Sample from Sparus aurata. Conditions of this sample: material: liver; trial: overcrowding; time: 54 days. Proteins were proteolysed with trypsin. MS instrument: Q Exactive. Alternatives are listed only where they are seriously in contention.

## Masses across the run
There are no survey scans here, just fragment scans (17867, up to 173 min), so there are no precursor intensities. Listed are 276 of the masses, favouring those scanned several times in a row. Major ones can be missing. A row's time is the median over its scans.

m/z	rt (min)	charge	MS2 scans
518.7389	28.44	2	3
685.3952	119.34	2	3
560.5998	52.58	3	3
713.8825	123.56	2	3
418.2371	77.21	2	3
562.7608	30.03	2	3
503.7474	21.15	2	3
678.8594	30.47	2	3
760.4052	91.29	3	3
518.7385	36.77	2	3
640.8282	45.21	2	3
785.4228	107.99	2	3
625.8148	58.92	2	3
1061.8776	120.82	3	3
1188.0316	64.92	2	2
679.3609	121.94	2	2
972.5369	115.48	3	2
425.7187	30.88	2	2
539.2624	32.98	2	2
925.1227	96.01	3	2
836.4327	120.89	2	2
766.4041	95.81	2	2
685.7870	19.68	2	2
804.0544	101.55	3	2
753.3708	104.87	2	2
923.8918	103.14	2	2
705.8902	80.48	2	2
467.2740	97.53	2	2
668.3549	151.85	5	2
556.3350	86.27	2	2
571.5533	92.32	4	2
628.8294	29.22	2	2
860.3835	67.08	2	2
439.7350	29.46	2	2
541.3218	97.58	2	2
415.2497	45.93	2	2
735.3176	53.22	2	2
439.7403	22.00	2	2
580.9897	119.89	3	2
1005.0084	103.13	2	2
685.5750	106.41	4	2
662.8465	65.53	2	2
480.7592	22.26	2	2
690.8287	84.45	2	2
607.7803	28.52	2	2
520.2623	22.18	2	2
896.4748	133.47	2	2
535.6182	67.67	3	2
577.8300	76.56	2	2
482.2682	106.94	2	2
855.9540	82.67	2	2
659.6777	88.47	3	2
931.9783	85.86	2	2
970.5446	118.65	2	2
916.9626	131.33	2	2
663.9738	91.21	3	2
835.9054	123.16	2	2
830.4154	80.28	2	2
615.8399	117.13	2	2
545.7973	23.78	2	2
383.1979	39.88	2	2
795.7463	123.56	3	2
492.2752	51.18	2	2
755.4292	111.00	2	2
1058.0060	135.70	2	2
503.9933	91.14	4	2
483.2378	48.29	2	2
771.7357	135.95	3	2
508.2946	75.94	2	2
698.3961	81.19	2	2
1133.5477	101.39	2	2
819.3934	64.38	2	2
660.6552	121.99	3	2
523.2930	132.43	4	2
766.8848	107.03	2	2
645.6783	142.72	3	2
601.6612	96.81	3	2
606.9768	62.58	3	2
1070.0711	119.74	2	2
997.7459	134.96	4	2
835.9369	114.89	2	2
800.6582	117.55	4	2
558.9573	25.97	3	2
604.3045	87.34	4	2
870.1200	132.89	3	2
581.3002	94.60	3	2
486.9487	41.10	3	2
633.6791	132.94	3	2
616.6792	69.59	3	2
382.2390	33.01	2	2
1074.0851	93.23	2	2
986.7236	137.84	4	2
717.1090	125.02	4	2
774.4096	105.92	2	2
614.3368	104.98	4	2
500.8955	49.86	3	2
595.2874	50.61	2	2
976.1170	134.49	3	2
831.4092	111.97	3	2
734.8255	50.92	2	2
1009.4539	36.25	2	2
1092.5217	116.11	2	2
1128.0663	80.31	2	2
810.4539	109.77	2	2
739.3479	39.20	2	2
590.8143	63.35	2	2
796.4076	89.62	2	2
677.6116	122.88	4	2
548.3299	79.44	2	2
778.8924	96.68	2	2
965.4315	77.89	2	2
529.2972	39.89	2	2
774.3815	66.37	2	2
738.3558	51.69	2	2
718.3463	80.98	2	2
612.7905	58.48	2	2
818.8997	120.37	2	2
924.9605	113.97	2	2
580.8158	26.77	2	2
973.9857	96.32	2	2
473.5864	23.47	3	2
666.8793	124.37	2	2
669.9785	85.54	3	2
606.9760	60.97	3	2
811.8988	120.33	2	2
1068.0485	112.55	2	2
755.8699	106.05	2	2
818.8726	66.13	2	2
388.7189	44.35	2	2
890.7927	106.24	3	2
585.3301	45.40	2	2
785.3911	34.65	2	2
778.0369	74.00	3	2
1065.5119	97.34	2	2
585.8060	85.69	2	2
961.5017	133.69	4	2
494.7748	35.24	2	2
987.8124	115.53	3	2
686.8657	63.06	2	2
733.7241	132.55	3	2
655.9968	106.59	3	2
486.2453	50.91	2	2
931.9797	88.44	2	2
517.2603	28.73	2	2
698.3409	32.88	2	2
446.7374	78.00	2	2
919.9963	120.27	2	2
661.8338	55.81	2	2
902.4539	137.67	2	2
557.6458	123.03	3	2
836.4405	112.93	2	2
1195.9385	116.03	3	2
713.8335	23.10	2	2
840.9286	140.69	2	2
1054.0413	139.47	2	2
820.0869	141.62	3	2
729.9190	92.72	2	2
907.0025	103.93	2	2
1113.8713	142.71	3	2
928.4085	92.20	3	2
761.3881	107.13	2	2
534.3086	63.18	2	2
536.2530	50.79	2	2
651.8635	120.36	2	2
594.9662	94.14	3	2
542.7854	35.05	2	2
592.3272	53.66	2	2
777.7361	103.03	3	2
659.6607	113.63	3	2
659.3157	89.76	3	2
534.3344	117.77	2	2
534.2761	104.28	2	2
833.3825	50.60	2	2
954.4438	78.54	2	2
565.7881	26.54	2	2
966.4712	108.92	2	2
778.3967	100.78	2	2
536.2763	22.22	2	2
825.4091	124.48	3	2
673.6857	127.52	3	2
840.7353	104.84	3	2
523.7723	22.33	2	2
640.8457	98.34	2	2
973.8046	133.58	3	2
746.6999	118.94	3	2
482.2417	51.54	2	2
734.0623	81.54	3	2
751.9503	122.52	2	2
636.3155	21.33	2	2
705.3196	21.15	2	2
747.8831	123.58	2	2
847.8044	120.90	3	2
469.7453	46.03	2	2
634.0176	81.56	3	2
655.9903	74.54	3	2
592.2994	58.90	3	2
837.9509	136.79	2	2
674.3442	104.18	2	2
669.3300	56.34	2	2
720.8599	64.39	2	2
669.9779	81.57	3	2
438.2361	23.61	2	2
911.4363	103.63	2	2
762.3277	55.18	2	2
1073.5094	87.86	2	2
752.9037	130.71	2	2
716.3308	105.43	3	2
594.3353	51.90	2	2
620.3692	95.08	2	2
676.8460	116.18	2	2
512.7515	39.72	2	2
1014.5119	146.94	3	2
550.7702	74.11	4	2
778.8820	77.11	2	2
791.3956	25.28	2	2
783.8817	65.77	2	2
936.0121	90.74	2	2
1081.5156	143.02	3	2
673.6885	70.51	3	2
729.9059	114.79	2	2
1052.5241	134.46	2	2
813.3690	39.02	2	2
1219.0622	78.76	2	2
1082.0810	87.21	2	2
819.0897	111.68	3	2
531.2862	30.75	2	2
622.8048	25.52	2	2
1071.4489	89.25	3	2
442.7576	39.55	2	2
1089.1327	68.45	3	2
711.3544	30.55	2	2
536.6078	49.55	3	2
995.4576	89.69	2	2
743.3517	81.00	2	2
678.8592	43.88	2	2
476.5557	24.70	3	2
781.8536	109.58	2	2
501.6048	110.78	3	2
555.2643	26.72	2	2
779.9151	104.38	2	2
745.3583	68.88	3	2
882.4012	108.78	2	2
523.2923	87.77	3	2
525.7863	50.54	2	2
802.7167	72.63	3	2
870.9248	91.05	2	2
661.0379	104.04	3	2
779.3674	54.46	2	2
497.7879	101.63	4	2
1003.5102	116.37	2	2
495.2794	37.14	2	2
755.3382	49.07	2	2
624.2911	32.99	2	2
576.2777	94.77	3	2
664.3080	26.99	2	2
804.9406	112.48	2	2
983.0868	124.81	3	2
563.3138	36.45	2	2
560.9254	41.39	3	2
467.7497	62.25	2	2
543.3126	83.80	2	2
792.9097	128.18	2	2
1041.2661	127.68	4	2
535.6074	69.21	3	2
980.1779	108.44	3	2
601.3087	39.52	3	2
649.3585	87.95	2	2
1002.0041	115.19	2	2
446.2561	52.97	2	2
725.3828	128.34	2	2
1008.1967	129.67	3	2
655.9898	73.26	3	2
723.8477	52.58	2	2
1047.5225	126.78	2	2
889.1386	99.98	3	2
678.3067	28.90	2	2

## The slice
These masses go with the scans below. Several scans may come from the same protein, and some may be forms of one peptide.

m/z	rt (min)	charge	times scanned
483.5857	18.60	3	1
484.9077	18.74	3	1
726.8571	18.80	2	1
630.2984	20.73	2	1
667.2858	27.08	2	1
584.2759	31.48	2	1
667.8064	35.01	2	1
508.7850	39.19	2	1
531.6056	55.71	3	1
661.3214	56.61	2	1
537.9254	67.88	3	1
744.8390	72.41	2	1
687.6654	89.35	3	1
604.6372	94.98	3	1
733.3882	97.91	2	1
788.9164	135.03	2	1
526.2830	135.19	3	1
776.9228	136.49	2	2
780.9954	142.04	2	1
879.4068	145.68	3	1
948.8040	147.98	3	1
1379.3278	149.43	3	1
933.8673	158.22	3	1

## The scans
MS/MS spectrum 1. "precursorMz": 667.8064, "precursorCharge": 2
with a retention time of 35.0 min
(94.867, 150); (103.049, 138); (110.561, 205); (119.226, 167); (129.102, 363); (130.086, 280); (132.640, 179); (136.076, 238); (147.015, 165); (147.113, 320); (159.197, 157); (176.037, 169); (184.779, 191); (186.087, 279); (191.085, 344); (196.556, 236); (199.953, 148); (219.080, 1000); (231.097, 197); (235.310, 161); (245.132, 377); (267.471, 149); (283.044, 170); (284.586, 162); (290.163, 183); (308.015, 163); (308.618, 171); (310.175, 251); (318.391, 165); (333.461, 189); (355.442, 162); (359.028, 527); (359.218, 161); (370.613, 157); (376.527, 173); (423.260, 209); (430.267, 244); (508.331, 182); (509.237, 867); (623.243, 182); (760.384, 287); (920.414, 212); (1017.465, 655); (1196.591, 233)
Peaks accounted for: 147.113 is y1, 430.267 is y4, 760.384 is y7, 920.414 is y8, 1017.465 is y9, 509.237 is y9(2+), 219.080 is b2, 129.102 is y1-H2O, 130.086 is y1-NH3, 191.085 is a2
Peptide candidates: {"SMVPC[+57.0215]QDSPSVK": 0.99}

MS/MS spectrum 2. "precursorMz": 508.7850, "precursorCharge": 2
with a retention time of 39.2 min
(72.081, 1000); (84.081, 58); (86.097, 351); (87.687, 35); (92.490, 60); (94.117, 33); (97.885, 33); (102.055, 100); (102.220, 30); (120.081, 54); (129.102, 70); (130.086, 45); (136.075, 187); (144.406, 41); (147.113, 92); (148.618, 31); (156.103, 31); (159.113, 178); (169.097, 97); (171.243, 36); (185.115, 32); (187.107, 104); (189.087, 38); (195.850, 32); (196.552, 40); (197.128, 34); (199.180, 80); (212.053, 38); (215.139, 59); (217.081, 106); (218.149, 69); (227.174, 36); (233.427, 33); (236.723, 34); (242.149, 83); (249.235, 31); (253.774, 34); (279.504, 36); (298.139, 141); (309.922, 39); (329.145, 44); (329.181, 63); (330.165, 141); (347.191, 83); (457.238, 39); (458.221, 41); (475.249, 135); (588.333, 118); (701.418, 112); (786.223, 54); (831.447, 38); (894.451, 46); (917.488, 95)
Peaks accounted for: 147.113 is y1, 218.149 is y2, 347.191 is y3, 475.249 is y4, 588.333 is y5, 701.418 is y6, 917.488 is y8, 187.107 is b2, 129.102 is y1-H2O, 130.086 is y1-NH3, 329.181 is y3-H2O, 330.165 is y3-NH3, 457.238 is y4-H2O, 458.221 is y4-NH3, 169.097 is b2-H2O, 298.139 is b3-H2O, 159.113 is a2, 189.087 is int. SE-CO, 199.180 is int. LL-CO, 217.081 is int. SE, 227.174 is int. LL, 242.149 is int. LQ, 329.145 is int. QEA, 72.081 is immonium V, 84.081 is immonium K-NH3, 86.097 is immonium L/I, 102.055 is immonium E
Peptide candidates: {"VSELLQEAK": 0.99}

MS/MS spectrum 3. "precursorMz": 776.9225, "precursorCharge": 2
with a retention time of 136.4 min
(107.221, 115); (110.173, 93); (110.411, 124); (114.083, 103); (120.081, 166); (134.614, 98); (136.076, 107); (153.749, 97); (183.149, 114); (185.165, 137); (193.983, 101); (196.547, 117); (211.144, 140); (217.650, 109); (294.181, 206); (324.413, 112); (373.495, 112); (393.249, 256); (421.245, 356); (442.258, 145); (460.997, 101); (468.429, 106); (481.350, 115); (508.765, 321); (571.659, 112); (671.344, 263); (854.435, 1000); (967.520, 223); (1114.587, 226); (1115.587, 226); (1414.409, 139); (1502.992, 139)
Peaks accounted for: 854.435 is y8, 967.520 is y9, 1114.587 is y10, 421.245 is b4-H2O, 120.081 is immonium F, 1115.587 is y10 13C
Peptide candidates: {"EPLVFLPLPDAEGR": 0.60}

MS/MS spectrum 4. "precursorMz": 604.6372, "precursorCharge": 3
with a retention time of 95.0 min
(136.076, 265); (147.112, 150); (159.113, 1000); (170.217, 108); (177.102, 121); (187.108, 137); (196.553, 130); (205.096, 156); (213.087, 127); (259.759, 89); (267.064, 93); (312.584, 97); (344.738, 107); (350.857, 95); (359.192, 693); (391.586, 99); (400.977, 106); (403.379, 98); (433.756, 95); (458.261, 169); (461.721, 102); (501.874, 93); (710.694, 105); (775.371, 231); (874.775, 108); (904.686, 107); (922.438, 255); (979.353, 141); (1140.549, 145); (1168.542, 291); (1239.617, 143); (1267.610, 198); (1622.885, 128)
Peaks accounted for: 147.112 is y1, 359.192 is y3, 458.261 is y4, 187.108 is b2, 775.371 is b7, 922.438 is b8, 461.721 is b8(2+), 159.113 is a2, 177.102 is int. GF-CO, 205.096 is int. GF, 213.087 is int. PD, 136.076 is immonium Y
Peptide candidates: {"SVGYRPDFVGFEVPDK": 0.90}

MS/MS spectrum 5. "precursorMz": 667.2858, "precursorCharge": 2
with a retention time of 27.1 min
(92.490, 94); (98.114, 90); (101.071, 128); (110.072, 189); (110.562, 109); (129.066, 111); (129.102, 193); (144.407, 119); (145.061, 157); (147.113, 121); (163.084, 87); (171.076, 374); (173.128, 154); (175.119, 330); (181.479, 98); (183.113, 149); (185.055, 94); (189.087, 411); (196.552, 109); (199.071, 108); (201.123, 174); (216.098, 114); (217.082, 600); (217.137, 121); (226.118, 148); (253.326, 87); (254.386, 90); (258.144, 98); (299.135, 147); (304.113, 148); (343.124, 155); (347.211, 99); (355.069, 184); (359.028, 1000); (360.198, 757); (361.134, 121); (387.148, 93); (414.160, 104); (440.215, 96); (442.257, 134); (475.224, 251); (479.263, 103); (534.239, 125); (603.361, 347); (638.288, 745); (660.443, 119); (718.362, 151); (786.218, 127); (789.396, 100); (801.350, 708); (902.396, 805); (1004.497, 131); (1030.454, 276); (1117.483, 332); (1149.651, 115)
Peaks accounted for: 175.119 is y1, 360.198 is y3, 475.224 is y4, 638.288 is y5, 801.350 is y6, 902.396 is y7, 1030.454 is y9, 1117.483 is y10, 217.082 is b2, 304.113 is b3, 361.134 is b4, 199.071 is b2-H2O, 343.124 is b4-H2O, 414.160 is b5-H2O, 189.087 is a2, 129.066 is int. GA, 145.061 is int. SG, 216.098 is int. SGA, 101.071 is immonium Q
Peptide candidates: {"TDSGATYYDGQR": 0.99}

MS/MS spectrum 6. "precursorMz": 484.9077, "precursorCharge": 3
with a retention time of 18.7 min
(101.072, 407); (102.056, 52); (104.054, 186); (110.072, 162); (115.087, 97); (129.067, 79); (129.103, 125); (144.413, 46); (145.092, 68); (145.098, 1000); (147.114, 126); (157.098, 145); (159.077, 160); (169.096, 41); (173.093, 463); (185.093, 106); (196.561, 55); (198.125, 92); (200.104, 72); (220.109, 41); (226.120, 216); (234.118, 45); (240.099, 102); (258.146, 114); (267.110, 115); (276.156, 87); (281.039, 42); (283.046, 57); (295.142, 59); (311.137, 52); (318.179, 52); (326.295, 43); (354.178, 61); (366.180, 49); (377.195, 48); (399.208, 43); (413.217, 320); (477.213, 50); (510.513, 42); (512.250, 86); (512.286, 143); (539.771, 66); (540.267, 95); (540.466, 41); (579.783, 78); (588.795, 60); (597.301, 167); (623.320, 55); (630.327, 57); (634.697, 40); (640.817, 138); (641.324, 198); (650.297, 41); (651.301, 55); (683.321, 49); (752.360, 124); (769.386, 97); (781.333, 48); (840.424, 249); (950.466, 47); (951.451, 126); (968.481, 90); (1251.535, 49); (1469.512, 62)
Peaks accounted for: 147.114 is y1, 276.156 is y2, 413.217 is y3, 512.286 is y4, 641.324 is y5, 769.386 is y6, 840.424 is y7, 968.481 is y8, 597.301 is y10(2+), 640.817 is y11(2+), 173.093 is b2, 129.103 is y1-H2O, 258.146 is y2-H2O, 623.320 is y5-H2O, 752.360 is y6-NH3, 950.466 is y8-H2O, 951.451 is y8-NH3, 539.771 is y9-H2O(2+), 540.267 is y9-NH3(2+), 145.098 is a2, 157.098 is int. SP-CO, 159.077 is int. AS, 185.093 is int. SP, 198.125 is int. PQ-CO, 200.104 is int. QA, 226.120 is int. PQ, 267.110 is int. HE, 354.178 is int. PQQ, 366.180 is int. EVH, 101.072 is immonium Q, 102.056 is immonium E, 110.072 is immonium H
Peptide candidates: {"TASPQQAQEVHEK": 0.99}

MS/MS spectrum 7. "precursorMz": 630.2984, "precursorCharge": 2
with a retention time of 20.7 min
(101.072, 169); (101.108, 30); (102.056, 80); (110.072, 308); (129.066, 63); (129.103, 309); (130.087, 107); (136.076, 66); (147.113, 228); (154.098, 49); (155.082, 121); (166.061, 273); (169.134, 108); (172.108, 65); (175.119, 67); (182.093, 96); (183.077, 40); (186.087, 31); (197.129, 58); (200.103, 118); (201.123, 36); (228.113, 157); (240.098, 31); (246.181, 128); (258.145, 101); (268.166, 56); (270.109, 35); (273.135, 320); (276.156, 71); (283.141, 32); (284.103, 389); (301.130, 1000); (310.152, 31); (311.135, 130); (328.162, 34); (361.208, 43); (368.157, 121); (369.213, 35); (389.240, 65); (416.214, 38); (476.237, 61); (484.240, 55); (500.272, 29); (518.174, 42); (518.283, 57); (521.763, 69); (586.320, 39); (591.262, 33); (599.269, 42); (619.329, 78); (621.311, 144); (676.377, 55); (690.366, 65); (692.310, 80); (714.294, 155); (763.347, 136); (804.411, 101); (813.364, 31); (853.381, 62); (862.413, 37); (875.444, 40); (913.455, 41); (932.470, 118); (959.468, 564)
Peaks accounted for: 147.113 is y1, 246.181 is y2, 361.208 is y3, 476.237 is y4, 591.262 is y5, 692.310 is y6, 763.347 is y7, 862.413 is y8, 959.468 is y9, 301.130 is b2, 129.103 is y1-H2O, 130.087 is y1-NH3, 273.135 is a2, 169.134 is int. PV-CO, 197.129 is int. PV, 268.166 is int. PVA, 369.213 is int. PVAT, 484.240 is int. PVATD, 599.269 is int. PVATDD, 101.108 is immonium K, 110.072 is immonium H, 136.076 is immonium Y
Peptide candidates: {"YHPVATDDDVK": 0.99}

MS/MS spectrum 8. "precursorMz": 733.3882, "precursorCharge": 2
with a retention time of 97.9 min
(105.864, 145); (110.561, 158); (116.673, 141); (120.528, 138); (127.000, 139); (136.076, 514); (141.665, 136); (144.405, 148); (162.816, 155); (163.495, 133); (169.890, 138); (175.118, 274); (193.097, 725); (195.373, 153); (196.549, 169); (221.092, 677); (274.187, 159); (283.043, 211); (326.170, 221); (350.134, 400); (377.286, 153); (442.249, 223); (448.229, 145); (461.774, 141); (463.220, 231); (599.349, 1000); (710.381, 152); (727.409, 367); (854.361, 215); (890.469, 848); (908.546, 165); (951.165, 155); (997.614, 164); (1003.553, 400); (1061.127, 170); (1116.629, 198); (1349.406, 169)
Peaks accounted for: 175.118 is y1, 274.187 is y2, 599.349 is y5, 727.409 is y6, 890.469 is y7, 1003.553 is y8, 1116.629 is y9, 221.092 is b2, 350.134 is b3, 463.220 is b4, 710.381 is y6-NH3, 193.097 is a2, 326.170 is int. PEV, 136.076 is immonium Y
Peptide candidates: {"GYELLYQPEVVR": 0.99}

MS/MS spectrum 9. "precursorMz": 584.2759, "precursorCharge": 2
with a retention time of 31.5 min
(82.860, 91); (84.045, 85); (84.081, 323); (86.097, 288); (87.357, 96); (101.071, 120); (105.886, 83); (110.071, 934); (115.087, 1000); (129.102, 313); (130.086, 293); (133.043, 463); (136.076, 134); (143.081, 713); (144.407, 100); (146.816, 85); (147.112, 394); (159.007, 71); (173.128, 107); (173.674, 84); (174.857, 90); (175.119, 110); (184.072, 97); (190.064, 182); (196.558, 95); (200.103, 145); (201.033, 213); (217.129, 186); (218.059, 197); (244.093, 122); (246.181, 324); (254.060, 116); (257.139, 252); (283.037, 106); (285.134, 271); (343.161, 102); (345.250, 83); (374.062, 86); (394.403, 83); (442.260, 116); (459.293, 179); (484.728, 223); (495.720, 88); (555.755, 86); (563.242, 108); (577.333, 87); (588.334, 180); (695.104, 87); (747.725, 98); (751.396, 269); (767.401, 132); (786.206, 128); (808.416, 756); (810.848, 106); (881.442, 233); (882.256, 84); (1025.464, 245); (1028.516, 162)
Peaks accounted for: 147.112 is y1, 246.181 is y2, 345.250 is y3, 459.293 is y4, 588.334 is y5, 751.396 is y6, 808.416 is y7, 484.728 is y8(2+), 1025.464 is y9, 143.081 is b2, 200.103 is b3, 129.102 is y1-H2O, 130.086 is y1-NH3, 442.260 is y4-NH3, 115.087 is a2, 190.064 is int. GC[+57.0215]-CO, 218.059 is int. GC[+57.0215], 244.093 is int. EN, 343.161 is int. ENV, 84.045 is immonium E-H2O, 84.081 is immonium K-NH3, 133.043 is immonium C(cam), 136.076 is immonium Y
Peptide candidates: {"AAGC[+57.0215]GYENVVK": 0.99}

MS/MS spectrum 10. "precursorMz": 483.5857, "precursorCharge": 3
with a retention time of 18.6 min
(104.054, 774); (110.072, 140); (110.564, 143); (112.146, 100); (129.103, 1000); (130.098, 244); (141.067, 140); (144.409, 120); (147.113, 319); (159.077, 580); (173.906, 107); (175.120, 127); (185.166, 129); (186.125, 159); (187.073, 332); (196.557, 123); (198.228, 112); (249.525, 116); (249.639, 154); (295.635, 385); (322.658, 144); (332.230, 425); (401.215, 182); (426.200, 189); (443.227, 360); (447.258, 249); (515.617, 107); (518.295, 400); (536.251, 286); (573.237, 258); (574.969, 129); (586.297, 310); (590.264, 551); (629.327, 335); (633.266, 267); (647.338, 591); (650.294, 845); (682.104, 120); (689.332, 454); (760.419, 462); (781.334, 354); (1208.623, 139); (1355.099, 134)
Peaks accounted for: 147.113 is y1, 332.230 is y3, 447.258 is y4, 518.295 is y5, 647.338 is y6, 760.419 is y7, 443.227 is b4, 590.264 is b5, 295.635 is b5(2+), 689.332 is b6, 129.103 is y1-H2O, 629.327 is y6-H2O, 426.200 is b4-NH3, 573.237 is b5-NH3, 159.077 is int. AN[+0.9840]-CO, 186.125 is int. GK, 187.073 is int. AN[+0.9840], 104.054 is immonium M
Peptide candidates: {"KAENM[+15.9949]VIEAN[+0.9840]GKK": 0.99}

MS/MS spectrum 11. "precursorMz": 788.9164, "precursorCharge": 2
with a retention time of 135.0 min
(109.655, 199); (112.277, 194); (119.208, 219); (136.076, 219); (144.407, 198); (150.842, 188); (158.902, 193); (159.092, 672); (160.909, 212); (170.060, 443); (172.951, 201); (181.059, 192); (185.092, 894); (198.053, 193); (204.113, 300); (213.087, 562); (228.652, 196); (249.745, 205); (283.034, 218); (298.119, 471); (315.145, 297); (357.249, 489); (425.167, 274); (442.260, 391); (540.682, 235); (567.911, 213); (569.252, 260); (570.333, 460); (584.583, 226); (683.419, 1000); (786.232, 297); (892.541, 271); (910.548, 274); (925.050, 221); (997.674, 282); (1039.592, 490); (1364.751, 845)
Peaks accounted for: 570.333 is y5, 683.419 is y6, 910.548 is y8, 1039.592 is y9, 1364.751 is y12, 213.087 is b2, 425.167 is b4, 185.092 is a2, 569.252 is int. PDIEN
Peptide candidates: {"DPPDIENILALNPR": 0.90}

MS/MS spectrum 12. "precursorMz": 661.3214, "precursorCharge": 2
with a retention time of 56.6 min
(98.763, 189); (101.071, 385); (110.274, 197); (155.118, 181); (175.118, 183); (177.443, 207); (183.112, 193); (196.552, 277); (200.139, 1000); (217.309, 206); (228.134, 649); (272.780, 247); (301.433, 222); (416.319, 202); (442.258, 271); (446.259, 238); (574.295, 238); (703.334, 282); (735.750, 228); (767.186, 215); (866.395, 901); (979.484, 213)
Peaks accounted for: 175.118 is y1, 574.295 is y5, 703.334 is y6, 866.395 is y7, 979.484 is y8, 228.134 is b2, 200.139 is a2, 101.071 is immonium Q
Peptide candidates: {"NLDIYEEQAAR": 0.99}

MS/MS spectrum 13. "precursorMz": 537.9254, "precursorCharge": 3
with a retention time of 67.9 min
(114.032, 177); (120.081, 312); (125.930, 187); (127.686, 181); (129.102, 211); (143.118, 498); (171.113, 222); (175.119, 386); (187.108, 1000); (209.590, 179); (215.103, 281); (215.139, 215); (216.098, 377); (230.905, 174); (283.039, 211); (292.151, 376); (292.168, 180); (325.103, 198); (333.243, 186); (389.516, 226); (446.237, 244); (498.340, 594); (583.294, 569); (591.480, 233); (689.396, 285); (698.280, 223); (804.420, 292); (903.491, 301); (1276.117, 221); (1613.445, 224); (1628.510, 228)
Peaks accounted for: 175.119 is y1, 446.237 is y4, 583.294 is y5, 292.151 is y5(2+), 215.103 is b2, 187.108 is a2
Peptide candidates: {"DVSQELEEVHAEAR": 0.90}

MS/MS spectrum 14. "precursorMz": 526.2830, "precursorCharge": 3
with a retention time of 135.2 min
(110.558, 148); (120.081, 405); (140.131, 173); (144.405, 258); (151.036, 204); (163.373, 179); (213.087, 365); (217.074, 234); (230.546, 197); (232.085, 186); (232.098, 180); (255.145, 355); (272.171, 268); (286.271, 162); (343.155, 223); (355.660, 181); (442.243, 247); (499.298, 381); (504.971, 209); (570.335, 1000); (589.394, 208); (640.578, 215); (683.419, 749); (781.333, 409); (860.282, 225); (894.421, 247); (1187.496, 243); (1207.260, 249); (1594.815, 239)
Same neutral mass as scan 11, at another charge and at about the same time. The peaks in common include scan 11's b2, y5 and y6.
Peaks accounted for: 272.171 is y2, 499.298 is y4, 570.335 is y5, 683.419 is y6, 213.087 is b2, 781.333 is b7, 894.421 is b8, 255.145 is y2-NH3
Peptide candidates: {"DPPDIENILALNPR": 0.90}

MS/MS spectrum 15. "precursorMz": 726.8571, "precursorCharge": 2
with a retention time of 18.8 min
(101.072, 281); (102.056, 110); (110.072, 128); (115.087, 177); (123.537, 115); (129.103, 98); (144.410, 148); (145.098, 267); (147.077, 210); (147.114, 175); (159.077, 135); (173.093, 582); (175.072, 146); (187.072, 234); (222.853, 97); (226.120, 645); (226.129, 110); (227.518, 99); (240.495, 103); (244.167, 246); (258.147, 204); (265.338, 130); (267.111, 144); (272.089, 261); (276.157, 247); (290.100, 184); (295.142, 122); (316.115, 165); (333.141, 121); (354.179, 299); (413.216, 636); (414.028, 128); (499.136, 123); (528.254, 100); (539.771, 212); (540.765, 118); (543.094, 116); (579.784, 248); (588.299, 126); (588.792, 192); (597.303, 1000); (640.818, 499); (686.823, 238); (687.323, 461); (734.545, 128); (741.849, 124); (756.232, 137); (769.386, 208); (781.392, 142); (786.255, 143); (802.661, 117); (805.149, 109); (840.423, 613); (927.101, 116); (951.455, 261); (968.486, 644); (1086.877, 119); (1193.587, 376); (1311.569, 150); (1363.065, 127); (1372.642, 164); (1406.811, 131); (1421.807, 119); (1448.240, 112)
Same neutral mass as scan 6, at another charge and at about the same time. Shared peaks include that scan's y1, y2, y3, y6, y7, y8, y10(2+) and y11(2+).
Peaks accounted for: 147.114 is y1, 276.157 is y2, 413.216 is y3, 769.386 is y6, 840.423 is y7, 968.486 is y8, 1193.587 is y10, 597.303 is y10(2+), 640.818 is y11(2+), 173.093 is b2, 129.103 is y1-H2O, 258.147 is y2-H2O, 951.455 is y8-NH3, 539.771 is y9-H2O(2+), 588.299 is y10-H2O(2+), 588.792 is y10-NH3(2+), 145.098 is a2, 159.077 is int. AS, 226.120 is int. PQ, 267.111 is int. HE, 354.179 is int. PQQ, 101.072 is immonium Q, 102.056 is immonium E, 110.072 is immonium H
Peptide candidates: {"TASPQQAQEVHEK": 0.99}

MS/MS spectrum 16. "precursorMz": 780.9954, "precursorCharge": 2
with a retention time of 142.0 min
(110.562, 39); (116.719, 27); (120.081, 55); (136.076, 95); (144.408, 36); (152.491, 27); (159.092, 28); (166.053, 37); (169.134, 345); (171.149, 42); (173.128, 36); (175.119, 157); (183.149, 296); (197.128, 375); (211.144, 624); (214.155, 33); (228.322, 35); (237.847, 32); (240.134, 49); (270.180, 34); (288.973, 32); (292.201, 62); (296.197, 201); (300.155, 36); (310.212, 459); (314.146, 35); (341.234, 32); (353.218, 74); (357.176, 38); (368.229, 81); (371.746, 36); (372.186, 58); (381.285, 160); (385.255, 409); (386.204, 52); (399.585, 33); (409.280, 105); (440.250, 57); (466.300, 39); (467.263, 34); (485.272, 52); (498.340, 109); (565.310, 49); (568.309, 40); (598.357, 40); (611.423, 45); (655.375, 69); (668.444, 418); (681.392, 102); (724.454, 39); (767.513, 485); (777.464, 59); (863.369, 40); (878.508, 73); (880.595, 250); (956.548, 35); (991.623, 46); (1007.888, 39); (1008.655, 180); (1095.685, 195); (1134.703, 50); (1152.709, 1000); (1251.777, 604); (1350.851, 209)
Peaks accounted for: 175.119 is y1, 385.255 is y3, 498.340 is y4, 611.423 is y5, 668.444 is y6, 767.513 is y7, 880.595 is y8, 1008.655 is y9, 1095.685 is y10, 1152.709 is y11, 1251.777 is y12, 1350.851 is y13, 724.454 is y14(2+), 211.144 is b2, 310.212 is b3, 409.280 is b4, 466.300 is b5, 681.392 is b7, 368.229 is y3-NH3, 991.623 is y9-NH3, 1134.703 is y11-H2O, 292.201 is b3-H2O, 183.149 is a2, 381.285 is a4, 169.134 is int. PV-CO, 197.128 is int. PV, 270.180 is int. IVG, 296.197 is int. PVV, 353.218 is int. PVVG, 372.186 is int. VGSQ, 386.204 is int. GSQI, 440.250 is int. PVVGS, 568.309 is int. PVVGSQ
Peptide candidates: {"LPVVGSQIVGLIPLR": 0.99}

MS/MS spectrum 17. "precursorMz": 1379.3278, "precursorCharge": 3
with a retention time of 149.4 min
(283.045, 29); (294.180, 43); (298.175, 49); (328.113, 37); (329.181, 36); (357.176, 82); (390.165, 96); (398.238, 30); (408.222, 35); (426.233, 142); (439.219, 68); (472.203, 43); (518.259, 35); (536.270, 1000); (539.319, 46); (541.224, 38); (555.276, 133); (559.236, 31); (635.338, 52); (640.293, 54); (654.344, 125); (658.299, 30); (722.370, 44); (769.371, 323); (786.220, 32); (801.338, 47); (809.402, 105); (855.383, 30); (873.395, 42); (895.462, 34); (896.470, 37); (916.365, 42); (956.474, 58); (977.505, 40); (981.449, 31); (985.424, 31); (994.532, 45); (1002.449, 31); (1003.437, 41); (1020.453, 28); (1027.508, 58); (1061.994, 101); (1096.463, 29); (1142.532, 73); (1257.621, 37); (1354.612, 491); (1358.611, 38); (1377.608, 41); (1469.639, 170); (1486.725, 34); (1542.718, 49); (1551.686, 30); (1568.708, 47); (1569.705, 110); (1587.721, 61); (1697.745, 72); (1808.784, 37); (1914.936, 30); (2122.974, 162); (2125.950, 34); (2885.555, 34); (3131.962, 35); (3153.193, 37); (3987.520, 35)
Peaks accounted for: 439.219 is y3, 536.270 is y4, 635.338 is y5, 722.370 is y6, 809.402 is y7, 956.474 is y8, 1027.508 is y9, 1142.532 is y10, 1354.612 is y12, 1469.639 is y13, 1568.708 is y14, 1697.745 is y15, 2122.974 is y19, 1061.994 is y19(2+), 357.176 is b3, 472.203 is b4, 559.236 is b5, 658.299 is b6, 873.395 is b8, 1020.453 is b9, 518.259 is y4-H2O, 1551.686 is y14-NH3, 1808.784 is y16-NH3, 541.224 is b5-H2O, 640.293 is b6-H2O, 855.383 is b8-H2O, 1002.449 is b9-H2O, 1003.437 is b9-NH3, 1569.705 is b15-NH3, 329.181 is a3, 298.175 is int. PSL, 328.113 is int. DPD, 390.165 is int. PYE, 426.233 is int. NPLT, 539.319 is int. PLTNL, 555.276 is int. PSLQE, 654.344 is int. PSLQEV
Peptide candidates: {"DLQDSVNTFGANNPLTNLVPSLQEVDPDDAFSSVPYEK": 0.99}

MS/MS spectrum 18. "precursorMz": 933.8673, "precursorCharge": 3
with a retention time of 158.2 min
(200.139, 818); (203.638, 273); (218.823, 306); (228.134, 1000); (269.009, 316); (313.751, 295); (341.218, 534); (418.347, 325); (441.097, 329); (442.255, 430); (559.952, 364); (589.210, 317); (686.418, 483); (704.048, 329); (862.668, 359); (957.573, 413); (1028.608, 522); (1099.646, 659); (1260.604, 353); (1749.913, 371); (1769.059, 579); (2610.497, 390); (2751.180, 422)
Peaks accounted for: 686.418 is y6, 957.573 is y9, 1028.608 is y10, 1099.646 is y11, 228.134 is b2, 341.218 is b3, 200.139 is a2
Peptide candidates: {"NIIPYITLSTGAIETLAAIASGLVIER": 0.60}

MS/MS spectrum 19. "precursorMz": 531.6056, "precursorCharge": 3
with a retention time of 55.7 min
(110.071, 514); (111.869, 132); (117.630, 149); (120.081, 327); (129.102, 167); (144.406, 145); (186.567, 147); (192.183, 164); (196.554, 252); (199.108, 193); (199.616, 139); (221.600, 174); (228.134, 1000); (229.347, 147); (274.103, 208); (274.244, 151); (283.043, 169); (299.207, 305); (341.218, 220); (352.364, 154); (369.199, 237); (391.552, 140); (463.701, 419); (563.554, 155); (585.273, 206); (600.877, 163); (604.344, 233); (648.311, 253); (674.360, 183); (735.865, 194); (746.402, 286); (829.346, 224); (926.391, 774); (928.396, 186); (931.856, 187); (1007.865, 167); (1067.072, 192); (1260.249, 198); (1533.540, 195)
Peaks accounted for: 369.199 is y3, 585.273 is y5, 829.346 is y7, 926.391 is y8, 463.701 is y8(2+), 228.134 is b3, 341.218 is b4, 110.071 is immonium H
Peptide candidates: {"GGLIIGGVPEDSEHGR": 0.90}

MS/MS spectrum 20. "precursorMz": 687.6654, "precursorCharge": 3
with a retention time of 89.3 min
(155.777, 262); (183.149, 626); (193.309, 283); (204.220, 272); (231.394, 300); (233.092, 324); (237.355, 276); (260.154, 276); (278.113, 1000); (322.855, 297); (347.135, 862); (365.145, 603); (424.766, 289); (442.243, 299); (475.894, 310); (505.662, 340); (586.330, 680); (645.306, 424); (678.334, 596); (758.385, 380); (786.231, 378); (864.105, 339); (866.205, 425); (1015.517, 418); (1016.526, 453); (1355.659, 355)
Peaks accounted for: 645.306 is y5, 758.385 is y6, 1015.517 is y9, 1355.659 is y13, 678.334 is y13(2+), 278.113 is b2, 365.145 is b3, 347.135 is b3-H2O, 1016.526 is y9 13C
Peptide candidates: {"YNSMPLPGADGTVLMETHK": 0.90}

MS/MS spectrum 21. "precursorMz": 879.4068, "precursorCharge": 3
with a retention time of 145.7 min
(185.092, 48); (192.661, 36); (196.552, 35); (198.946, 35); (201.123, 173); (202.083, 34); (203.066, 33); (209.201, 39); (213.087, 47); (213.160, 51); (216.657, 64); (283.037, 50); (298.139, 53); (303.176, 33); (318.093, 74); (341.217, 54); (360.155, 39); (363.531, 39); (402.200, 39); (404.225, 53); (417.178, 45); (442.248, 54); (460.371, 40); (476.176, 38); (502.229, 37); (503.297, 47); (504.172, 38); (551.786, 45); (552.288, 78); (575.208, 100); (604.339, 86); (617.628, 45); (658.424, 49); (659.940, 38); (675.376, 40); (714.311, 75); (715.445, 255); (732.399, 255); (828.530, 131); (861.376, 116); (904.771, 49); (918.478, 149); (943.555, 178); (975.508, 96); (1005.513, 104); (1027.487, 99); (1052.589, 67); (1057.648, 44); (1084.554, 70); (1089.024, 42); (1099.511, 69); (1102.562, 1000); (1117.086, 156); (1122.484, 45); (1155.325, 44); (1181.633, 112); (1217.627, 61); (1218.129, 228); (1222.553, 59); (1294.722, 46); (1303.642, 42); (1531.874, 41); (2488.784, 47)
Peaks accounted for: 303.176 is y3, 404.225 is y4, 503.297 is y5, 604.339 is y6, 675.376 is y7, 732.399 is y8, 918.478 is y9, 1005.513 is y10, 1102.562 is y11, 551.786 is y11(2+), 203.066 is b2, 318.093 is b3, 504.172 is b4, 575.208 is b5, 1084.554 is y11-H2O, 476.176 is a4, 298.139 is int. PAE, 360.155 is int. PDF, 417.178 is int. PDFG
Peptide candidates: {"SDDWAPDFGPAEFVPSWGATVTGAR": 0.99}

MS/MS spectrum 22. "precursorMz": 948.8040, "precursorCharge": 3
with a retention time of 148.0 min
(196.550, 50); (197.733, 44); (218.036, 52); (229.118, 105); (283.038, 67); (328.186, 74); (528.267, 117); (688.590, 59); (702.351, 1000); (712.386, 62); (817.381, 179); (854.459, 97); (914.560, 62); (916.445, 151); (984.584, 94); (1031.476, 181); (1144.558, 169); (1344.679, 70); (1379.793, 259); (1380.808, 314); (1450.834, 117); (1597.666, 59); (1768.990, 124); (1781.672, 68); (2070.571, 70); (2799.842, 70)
Peaks accounted for: 702.351 is y7, 817.381 is y8, 916.445 is y9, 1031.476 is y10, 1144.558 is y11, 1344.679 is y13, 229.118 is b2, 528.267 is b5, 712.386 is b7, 854.459 is b9, 328.186 is int. VID
Peptide candidates: {"EVIDAIAAAISGTAGC[+57.0215]SLLDVDPGASTNR": 0.90}

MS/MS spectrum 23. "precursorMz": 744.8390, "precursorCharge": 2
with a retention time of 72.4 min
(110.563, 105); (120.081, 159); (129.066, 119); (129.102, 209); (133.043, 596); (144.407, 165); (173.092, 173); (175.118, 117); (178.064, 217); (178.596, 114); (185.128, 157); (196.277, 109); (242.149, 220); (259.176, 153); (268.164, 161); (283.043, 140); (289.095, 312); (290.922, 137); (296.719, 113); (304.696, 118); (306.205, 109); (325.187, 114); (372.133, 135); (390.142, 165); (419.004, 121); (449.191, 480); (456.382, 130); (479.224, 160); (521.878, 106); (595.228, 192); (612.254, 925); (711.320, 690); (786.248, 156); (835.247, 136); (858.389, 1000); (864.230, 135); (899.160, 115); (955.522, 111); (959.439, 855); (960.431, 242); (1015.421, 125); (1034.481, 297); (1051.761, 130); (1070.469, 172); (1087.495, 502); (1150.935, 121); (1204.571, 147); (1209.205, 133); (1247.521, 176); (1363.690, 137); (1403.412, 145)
Peaks accounted for: -
Peptide candidates: none found

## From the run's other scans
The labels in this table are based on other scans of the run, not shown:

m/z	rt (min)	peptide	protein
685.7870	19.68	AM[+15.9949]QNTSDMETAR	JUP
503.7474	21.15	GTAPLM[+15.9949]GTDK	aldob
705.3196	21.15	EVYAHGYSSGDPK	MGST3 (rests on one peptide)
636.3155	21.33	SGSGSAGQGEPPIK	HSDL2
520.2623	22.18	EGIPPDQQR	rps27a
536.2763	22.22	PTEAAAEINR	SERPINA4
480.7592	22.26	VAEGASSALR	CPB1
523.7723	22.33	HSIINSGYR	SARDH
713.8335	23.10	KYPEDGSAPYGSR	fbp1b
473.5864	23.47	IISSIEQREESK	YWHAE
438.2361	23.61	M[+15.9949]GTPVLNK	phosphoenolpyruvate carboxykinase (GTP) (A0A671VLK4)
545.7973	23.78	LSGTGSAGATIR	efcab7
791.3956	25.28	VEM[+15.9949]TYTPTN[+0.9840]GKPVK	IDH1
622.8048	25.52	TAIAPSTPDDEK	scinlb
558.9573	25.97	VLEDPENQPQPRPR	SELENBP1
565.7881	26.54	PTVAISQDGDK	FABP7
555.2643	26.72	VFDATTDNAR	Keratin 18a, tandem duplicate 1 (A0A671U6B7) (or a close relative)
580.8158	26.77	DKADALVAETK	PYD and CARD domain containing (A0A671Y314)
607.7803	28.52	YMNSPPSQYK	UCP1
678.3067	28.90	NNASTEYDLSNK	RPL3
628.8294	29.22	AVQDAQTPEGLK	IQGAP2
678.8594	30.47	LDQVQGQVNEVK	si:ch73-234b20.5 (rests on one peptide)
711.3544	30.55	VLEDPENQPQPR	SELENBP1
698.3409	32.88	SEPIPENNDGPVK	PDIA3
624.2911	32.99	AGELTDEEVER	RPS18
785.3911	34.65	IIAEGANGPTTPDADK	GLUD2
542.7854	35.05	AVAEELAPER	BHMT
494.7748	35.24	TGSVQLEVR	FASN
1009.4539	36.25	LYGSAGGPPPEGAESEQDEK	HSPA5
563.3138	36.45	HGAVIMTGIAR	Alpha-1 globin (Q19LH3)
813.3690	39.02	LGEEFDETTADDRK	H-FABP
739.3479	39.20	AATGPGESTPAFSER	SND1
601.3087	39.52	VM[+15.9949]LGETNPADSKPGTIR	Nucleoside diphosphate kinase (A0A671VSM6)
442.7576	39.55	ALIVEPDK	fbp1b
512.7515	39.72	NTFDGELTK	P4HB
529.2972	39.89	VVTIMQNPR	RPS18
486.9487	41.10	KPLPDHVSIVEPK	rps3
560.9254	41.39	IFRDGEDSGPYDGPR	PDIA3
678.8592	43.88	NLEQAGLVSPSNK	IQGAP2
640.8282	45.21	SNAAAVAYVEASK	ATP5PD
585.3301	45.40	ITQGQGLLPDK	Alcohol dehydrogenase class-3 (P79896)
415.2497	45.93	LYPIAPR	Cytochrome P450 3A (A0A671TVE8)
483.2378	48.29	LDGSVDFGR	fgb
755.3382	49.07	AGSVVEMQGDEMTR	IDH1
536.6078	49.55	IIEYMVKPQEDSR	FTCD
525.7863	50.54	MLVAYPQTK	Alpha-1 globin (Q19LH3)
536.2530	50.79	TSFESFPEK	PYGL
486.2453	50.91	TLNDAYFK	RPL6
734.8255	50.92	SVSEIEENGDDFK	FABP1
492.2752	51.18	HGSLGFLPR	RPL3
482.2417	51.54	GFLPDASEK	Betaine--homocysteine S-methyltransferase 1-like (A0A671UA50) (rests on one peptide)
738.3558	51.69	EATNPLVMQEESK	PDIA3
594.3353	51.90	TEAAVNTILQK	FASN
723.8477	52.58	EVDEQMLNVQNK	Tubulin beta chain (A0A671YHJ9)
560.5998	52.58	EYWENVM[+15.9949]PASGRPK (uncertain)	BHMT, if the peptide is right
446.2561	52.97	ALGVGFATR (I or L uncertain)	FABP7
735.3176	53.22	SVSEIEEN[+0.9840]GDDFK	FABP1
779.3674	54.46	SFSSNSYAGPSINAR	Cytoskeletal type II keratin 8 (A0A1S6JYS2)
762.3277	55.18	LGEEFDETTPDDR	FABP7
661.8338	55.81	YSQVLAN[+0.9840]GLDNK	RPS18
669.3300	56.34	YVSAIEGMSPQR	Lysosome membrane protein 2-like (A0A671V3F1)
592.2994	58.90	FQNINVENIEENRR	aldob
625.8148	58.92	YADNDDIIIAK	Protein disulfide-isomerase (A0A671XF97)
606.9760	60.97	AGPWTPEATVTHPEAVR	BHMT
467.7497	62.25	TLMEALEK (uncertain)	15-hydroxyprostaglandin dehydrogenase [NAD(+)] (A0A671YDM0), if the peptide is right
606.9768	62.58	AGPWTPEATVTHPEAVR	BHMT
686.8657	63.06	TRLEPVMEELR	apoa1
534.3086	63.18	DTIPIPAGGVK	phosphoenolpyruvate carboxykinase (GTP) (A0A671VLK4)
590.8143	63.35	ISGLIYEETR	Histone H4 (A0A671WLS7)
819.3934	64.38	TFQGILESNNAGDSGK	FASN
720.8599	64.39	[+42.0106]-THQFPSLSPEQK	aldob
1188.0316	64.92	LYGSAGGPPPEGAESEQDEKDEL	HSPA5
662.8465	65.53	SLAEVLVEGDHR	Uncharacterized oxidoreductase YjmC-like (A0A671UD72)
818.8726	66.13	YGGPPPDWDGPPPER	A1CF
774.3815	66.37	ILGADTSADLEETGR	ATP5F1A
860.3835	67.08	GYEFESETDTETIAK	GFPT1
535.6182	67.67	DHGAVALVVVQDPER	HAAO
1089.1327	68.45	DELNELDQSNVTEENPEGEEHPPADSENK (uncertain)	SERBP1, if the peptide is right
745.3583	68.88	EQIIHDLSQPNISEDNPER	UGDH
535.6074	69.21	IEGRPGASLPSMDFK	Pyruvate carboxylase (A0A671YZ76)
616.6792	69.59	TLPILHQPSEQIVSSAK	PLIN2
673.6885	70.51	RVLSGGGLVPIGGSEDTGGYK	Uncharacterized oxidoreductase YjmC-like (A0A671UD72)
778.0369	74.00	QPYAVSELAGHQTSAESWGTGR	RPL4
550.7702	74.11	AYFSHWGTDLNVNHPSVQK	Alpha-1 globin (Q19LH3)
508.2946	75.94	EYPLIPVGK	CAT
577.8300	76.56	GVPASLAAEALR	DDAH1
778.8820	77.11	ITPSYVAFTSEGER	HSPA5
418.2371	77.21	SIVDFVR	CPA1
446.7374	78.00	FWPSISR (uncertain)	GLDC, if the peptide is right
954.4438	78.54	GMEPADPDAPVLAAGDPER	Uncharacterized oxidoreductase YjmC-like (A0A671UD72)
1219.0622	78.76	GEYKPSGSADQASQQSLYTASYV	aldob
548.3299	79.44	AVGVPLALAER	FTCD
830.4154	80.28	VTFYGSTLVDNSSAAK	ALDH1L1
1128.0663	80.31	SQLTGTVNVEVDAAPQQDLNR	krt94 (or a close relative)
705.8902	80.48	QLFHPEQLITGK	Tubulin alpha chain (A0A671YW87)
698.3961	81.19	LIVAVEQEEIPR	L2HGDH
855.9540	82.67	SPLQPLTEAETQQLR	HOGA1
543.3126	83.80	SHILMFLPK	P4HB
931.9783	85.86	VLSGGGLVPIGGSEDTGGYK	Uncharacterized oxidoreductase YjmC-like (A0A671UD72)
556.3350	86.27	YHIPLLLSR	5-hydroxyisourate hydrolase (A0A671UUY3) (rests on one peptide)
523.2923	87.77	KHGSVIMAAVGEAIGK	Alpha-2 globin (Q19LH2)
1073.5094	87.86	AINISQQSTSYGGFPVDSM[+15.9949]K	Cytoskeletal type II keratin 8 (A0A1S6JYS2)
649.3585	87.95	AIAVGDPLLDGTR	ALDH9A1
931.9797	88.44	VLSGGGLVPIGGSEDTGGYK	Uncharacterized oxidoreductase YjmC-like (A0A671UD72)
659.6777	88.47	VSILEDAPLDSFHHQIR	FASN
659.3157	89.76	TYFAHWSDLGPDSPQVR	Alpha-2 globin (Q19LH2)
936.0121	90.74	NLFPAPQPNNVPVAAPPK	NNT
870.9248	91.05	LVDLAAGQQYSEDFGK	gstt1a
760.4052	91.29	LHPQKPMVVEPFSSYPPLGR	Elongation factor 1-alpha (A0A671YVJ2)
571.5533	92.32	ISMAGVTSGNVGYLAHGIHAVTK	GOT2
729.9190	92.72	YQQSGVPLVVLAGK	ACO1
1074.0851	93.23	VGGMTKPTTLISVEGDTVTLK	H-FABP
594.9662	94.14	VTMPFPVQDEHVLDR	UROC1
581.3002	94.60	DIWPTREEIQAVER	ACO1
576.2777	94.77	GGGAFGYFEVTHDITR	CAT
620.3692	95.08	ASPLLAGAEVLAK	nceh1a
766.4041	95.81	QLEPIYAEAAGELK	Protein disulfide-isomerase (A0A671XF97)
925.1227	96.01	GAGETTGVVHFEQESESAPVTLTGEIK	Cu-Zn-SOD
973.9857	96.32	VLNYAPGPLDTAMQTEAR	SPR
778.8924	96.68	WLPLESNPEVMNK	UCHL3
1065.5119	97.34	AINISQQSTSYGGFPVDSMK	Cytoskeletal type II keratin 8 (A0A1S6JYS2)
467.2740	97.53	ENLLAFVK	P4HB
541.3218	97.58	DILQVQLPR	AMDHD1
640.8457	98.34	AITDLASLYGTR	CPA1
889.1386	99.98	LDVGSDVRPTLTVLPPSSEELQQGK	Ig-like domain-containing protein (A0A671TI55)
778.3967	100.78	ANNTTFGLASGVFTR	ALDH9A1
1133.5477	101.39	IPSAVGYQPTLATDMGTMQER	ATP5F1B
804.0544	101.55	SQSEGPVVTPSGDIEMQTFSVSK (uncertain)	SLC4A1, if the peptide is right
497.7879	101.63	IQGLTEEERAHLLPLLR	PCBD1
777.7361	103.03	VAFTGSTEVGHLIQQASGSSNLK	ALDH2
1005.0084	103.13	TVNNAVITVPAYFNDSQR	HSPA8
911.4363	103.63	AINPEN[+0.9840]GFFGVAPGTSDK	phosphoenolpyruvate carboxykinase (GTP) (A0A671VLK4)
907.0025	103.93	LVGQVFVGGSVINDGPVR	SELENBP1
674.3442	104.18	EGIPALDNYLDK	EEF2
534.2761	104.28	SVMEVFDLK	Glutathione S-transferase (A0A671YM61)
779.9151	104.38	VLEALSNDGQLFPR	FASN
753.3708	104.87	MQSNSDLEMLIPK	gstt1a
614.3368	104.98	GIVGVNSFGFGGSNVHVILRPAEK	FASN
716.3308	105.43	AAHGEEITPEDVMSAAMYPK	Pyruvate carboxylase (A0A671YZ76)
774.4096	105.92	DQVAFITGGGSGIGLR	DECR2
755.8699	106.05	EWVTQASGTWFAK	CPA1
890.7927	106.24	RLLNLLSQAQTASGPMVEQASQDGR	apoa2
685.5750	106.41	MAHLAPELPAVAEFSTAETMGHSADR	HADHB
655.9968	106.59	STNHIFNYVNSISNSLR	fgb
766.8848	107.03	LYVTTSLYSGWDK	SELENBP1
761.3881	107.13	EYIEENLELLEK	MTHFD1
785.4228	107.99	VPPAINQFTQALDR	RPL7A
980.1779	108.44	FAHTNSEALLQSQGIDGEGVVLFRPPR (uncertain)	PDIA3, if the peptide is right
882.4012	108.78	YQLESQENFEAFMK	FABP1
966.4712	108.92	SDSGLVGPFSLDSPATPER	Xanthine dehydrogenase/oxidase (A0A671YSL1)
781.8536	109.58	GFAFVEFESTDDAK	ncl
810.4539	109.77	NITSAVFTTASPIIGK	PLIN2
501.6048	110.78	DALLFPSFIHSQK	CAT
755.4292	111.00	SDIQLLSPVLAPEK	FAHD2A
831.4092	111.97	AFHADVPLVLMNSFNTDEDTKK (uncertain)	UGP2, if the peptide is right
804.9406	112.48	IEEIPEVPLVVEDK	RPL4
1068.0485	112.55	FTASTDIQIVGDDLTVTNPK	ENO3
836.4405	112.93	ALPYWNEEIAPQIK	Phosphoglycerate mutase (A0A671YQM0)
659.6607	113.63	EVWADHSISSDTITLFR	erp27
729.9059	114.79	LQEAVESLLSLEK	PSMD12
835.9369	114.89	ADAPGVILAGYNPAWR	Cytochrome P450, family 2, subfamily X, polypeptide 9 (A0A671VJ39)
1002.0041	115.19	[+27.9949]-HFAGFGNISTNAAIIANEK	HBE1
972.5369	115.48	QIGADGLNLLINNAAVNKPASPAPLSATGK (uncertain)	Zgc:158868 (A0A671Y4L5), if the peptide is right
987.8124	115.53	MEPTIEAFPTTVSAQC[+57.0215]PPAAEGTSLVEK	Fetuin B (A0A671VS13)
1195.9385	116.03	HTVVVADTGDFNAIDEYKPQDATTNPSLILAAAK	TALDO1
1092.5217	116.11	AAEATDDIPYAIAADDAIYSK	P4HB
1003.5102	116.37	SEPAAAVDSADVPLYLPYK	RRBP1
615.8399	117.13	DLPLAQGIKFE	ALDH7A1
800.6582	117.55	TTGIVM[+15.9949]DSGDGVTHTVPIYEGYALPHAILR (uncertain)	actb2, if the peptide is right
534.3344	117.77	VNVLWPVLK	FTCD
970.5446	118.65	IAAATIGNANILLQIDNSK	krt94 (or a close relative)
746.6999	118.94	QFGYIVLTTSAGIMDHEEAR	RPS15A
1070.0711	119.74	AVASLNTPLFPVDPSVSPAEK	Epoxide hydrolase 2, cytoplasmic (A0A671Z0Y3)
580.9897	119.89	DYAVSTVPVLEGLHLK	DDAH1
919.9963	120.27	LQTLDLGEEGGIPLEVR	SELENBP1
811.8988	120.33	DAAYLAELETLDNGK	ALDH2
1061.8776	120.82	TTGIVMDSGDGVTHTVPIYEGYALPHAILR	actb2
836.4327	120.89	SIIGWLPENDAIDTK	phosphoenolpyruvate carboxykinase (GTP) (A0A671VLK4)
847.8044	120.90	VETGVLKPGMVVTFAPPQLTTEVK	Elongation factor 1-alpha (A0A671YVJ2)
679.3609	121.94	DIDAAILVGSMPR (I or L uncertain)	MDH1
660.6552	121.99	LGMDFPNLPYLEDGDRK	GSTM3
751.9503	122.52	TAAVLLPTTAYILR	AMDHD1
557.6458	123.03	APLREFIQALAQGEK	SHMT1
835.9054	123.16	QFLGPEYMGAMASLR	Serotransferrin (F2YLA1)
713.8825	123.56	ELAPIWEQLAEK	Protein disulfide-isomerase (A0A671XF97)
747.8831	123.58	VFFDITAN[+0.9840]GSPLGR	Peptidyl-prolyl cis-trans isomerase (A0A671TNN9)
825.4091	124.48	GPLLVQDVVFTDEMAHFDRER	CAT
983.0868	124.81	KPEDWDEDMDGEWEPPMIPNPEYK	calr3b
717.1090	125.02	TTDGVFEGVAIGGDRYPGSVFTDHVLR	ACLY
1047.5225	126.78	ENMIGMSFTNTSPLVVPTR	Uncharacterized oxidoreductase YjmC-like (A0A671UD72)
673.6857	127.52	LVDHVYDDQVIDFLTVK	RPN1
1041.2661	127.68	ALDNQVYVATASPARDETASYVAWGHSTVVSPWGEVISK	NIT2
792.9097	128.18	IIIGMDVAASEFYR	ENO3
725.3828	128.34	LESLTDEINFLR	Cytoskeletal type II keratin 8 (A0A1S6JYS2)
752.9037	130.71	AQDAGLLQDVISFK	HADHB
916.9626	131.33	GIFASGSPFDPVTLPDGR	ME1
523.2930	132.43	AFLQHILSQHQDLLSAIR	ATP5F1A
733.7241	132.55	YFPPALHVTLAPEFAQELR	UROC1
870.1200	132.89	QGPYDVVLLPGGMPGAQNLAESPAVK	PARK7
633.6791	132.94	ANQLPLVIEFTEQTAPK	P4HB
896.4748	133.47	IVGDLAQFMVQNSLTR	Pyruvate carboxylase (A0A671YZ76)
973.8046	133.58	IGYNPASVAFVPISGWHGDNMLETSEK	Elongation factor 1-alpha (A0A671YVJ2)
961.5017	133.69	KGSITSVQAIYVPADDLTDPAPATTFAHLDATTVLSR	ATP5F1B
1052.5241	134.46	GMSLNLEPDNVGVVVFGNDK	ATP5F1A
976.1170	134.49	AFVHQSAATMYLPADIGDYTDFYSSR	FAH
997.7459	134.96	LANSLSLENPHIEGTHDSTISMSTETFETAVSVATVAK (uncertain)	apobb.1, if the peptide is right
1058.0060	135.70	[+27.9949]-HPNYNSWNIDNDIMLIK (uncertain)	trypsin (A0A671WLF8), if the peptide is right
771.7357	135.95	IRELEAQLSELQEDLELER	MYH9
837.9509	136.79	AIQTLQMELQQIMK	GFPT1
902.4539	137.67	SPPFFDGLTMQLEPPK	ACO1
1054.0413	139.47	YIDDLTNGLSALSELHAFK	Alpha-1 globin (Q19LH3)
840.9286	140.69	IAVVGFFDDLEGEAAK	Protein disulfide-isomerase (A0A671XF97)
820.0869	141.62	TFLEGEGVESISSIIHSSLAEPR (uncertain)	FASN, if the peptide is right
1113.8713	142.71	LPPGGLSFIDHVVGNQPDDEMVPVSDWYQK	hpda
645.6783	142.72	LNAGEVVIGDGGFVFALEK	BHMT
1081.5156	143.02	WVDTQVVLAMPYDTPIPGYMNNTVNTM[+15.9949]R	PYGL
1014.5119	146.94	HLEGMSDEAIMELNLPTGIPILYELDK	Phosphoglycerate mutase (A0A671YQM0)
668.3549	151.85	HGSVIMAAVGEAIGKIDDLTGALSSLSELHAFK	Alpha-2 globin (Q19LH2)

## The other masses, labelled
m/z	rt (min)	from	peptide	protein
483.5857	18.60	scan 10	KAENM[+15.9949]VIEAN[+0.9840]GKK	HSD3B7
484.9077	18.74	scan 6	TASPQQAQEVHEK	TPI1
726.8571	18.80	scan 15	TASPQQAQEVHEK	TPI1
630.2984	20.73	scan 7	YHPVATDDDVK	FN1
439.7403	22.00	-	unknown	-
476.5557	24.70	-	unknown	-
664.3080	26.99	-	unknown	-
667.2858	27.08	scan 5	TDSGATYYDGQR	FN1
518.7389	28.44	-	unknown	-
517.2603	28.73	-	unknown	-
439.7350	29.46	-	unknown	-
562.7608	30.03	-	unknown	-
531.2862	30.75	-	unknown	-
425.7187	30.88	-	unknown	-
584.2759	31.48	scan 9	AAGC[+57.0215]GYENVVK	RIDA
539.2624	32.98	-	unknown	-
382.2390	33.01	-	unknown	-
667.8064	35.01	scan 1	SMVPC[+57.0215]QDSPSVK	LTA4H
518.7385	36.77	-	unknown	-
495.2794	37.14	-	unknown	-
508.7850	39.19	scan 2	VSELLQEAK	FTCD
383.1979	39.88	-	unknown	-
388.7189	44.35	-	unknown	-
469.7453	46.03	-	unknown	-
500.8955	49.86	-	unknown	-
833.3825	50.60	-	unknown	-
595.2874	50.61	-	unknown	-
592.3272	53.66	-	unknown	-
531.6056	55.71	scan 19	GGLIIGGVPEDSEHGR	HSD3B7
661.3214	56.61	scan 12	NLDIYEEQAAR	BTD
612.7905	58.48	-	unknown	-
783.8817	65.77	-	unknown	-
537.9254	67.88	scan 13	DVSQELEEVHAEAR	SLC2A9
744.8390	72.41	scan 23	unknown	-
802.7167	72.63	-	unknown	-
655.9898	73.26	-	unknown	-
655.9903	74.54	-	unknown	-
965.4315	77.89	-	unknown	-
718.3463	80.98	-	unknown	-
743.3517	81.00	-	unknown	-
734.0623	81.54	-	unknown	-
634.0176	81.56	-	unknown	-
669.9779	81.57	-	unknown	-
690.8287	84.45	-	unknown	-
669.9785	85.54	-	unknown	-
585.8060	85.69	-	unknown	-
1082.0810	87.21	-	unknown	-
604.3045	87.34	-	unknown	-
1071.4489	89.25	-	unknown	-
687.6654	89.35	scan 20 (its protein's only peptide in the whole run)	YNSMPLPGADGTVLMETHK	SLC31A1 (rests on one peptide)
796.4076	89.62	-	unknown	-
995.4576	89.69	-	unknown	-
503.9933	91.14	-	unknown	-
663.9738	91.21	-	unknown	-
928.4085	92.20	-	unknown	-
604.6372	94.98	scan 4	SVGYRPDFVGFEVPDK	HPRT1
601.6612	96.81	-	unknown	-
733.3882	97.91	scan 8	GYELLYQPEVVR	CTNND1
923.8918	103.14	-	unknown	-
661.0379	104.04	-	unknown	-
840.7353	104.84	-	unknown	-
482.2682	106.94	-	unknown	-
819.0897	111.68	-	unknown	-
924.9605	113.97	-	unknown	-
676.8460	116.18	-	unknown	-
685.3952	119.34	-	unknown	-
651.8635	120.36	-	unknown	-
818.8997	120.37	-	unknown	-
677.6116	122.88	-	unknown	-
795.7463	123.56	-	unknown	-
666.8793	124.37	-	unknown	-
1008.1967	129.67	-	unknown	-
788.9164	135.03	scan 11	DPPDIENILALNPR	DPYD
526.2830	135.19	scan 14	DPPDIENILALNPR	DPYD
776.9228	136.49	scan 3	EPLVFLPLPDAEGR (uncertain)	FN1, if the peptide is right
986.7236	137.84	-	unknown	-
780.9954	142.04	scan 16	LPVVGSQIVGLIPLR	FTCD
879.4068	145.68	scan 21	SDDWAPDFGPAEFVPSWGATVTGAR	FTCD
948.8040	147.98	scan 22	EVIDAIAAAISGTAGC[+57.0215]SLLDVDPGASTNR	FTCD
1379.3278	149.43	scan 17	DLQDSVNTFGANNPLTNLVPSLQEVDPDDAFSSVPYEK	LTA4H
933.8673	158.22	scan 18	NIIPYITLSTGAIETLAAIASGLVIER (uncertain)	SLC2A9, if the peptide is right

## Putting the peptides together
- Scans 1 and 17: 2 peptides of Leukotriene A(4) hydrolase (LTA4H, A0A671UFN3). These scans cover residues 140-151 and 346-383 of its 615 residues.
- Scans 2, 16, 21 and 22: 4 peptides of Formimidoyltransferase-cyclodeaminase (FTCD, A0A671YZ77). These scans cover residues 18-46, 155-179, 262-276 and 517-525 of its 539 residues.
- Scans 5 and 7: 2 peptides of Fibronectin (FN1, A0A671XPU4). These scans cover residues 299-310 and 1366-1376 of its 2413 residues. Scan 3 may belong here too.
- Scans 10 and 19: 2 peptides of Hydroxy-delta-5-steroid dehydrogenase, 3 beta- and steroid delta-isomerase (HSD3B7, A0A671Y9V7). These scans cover residues 163-175 and 211-226 of its 366 residues.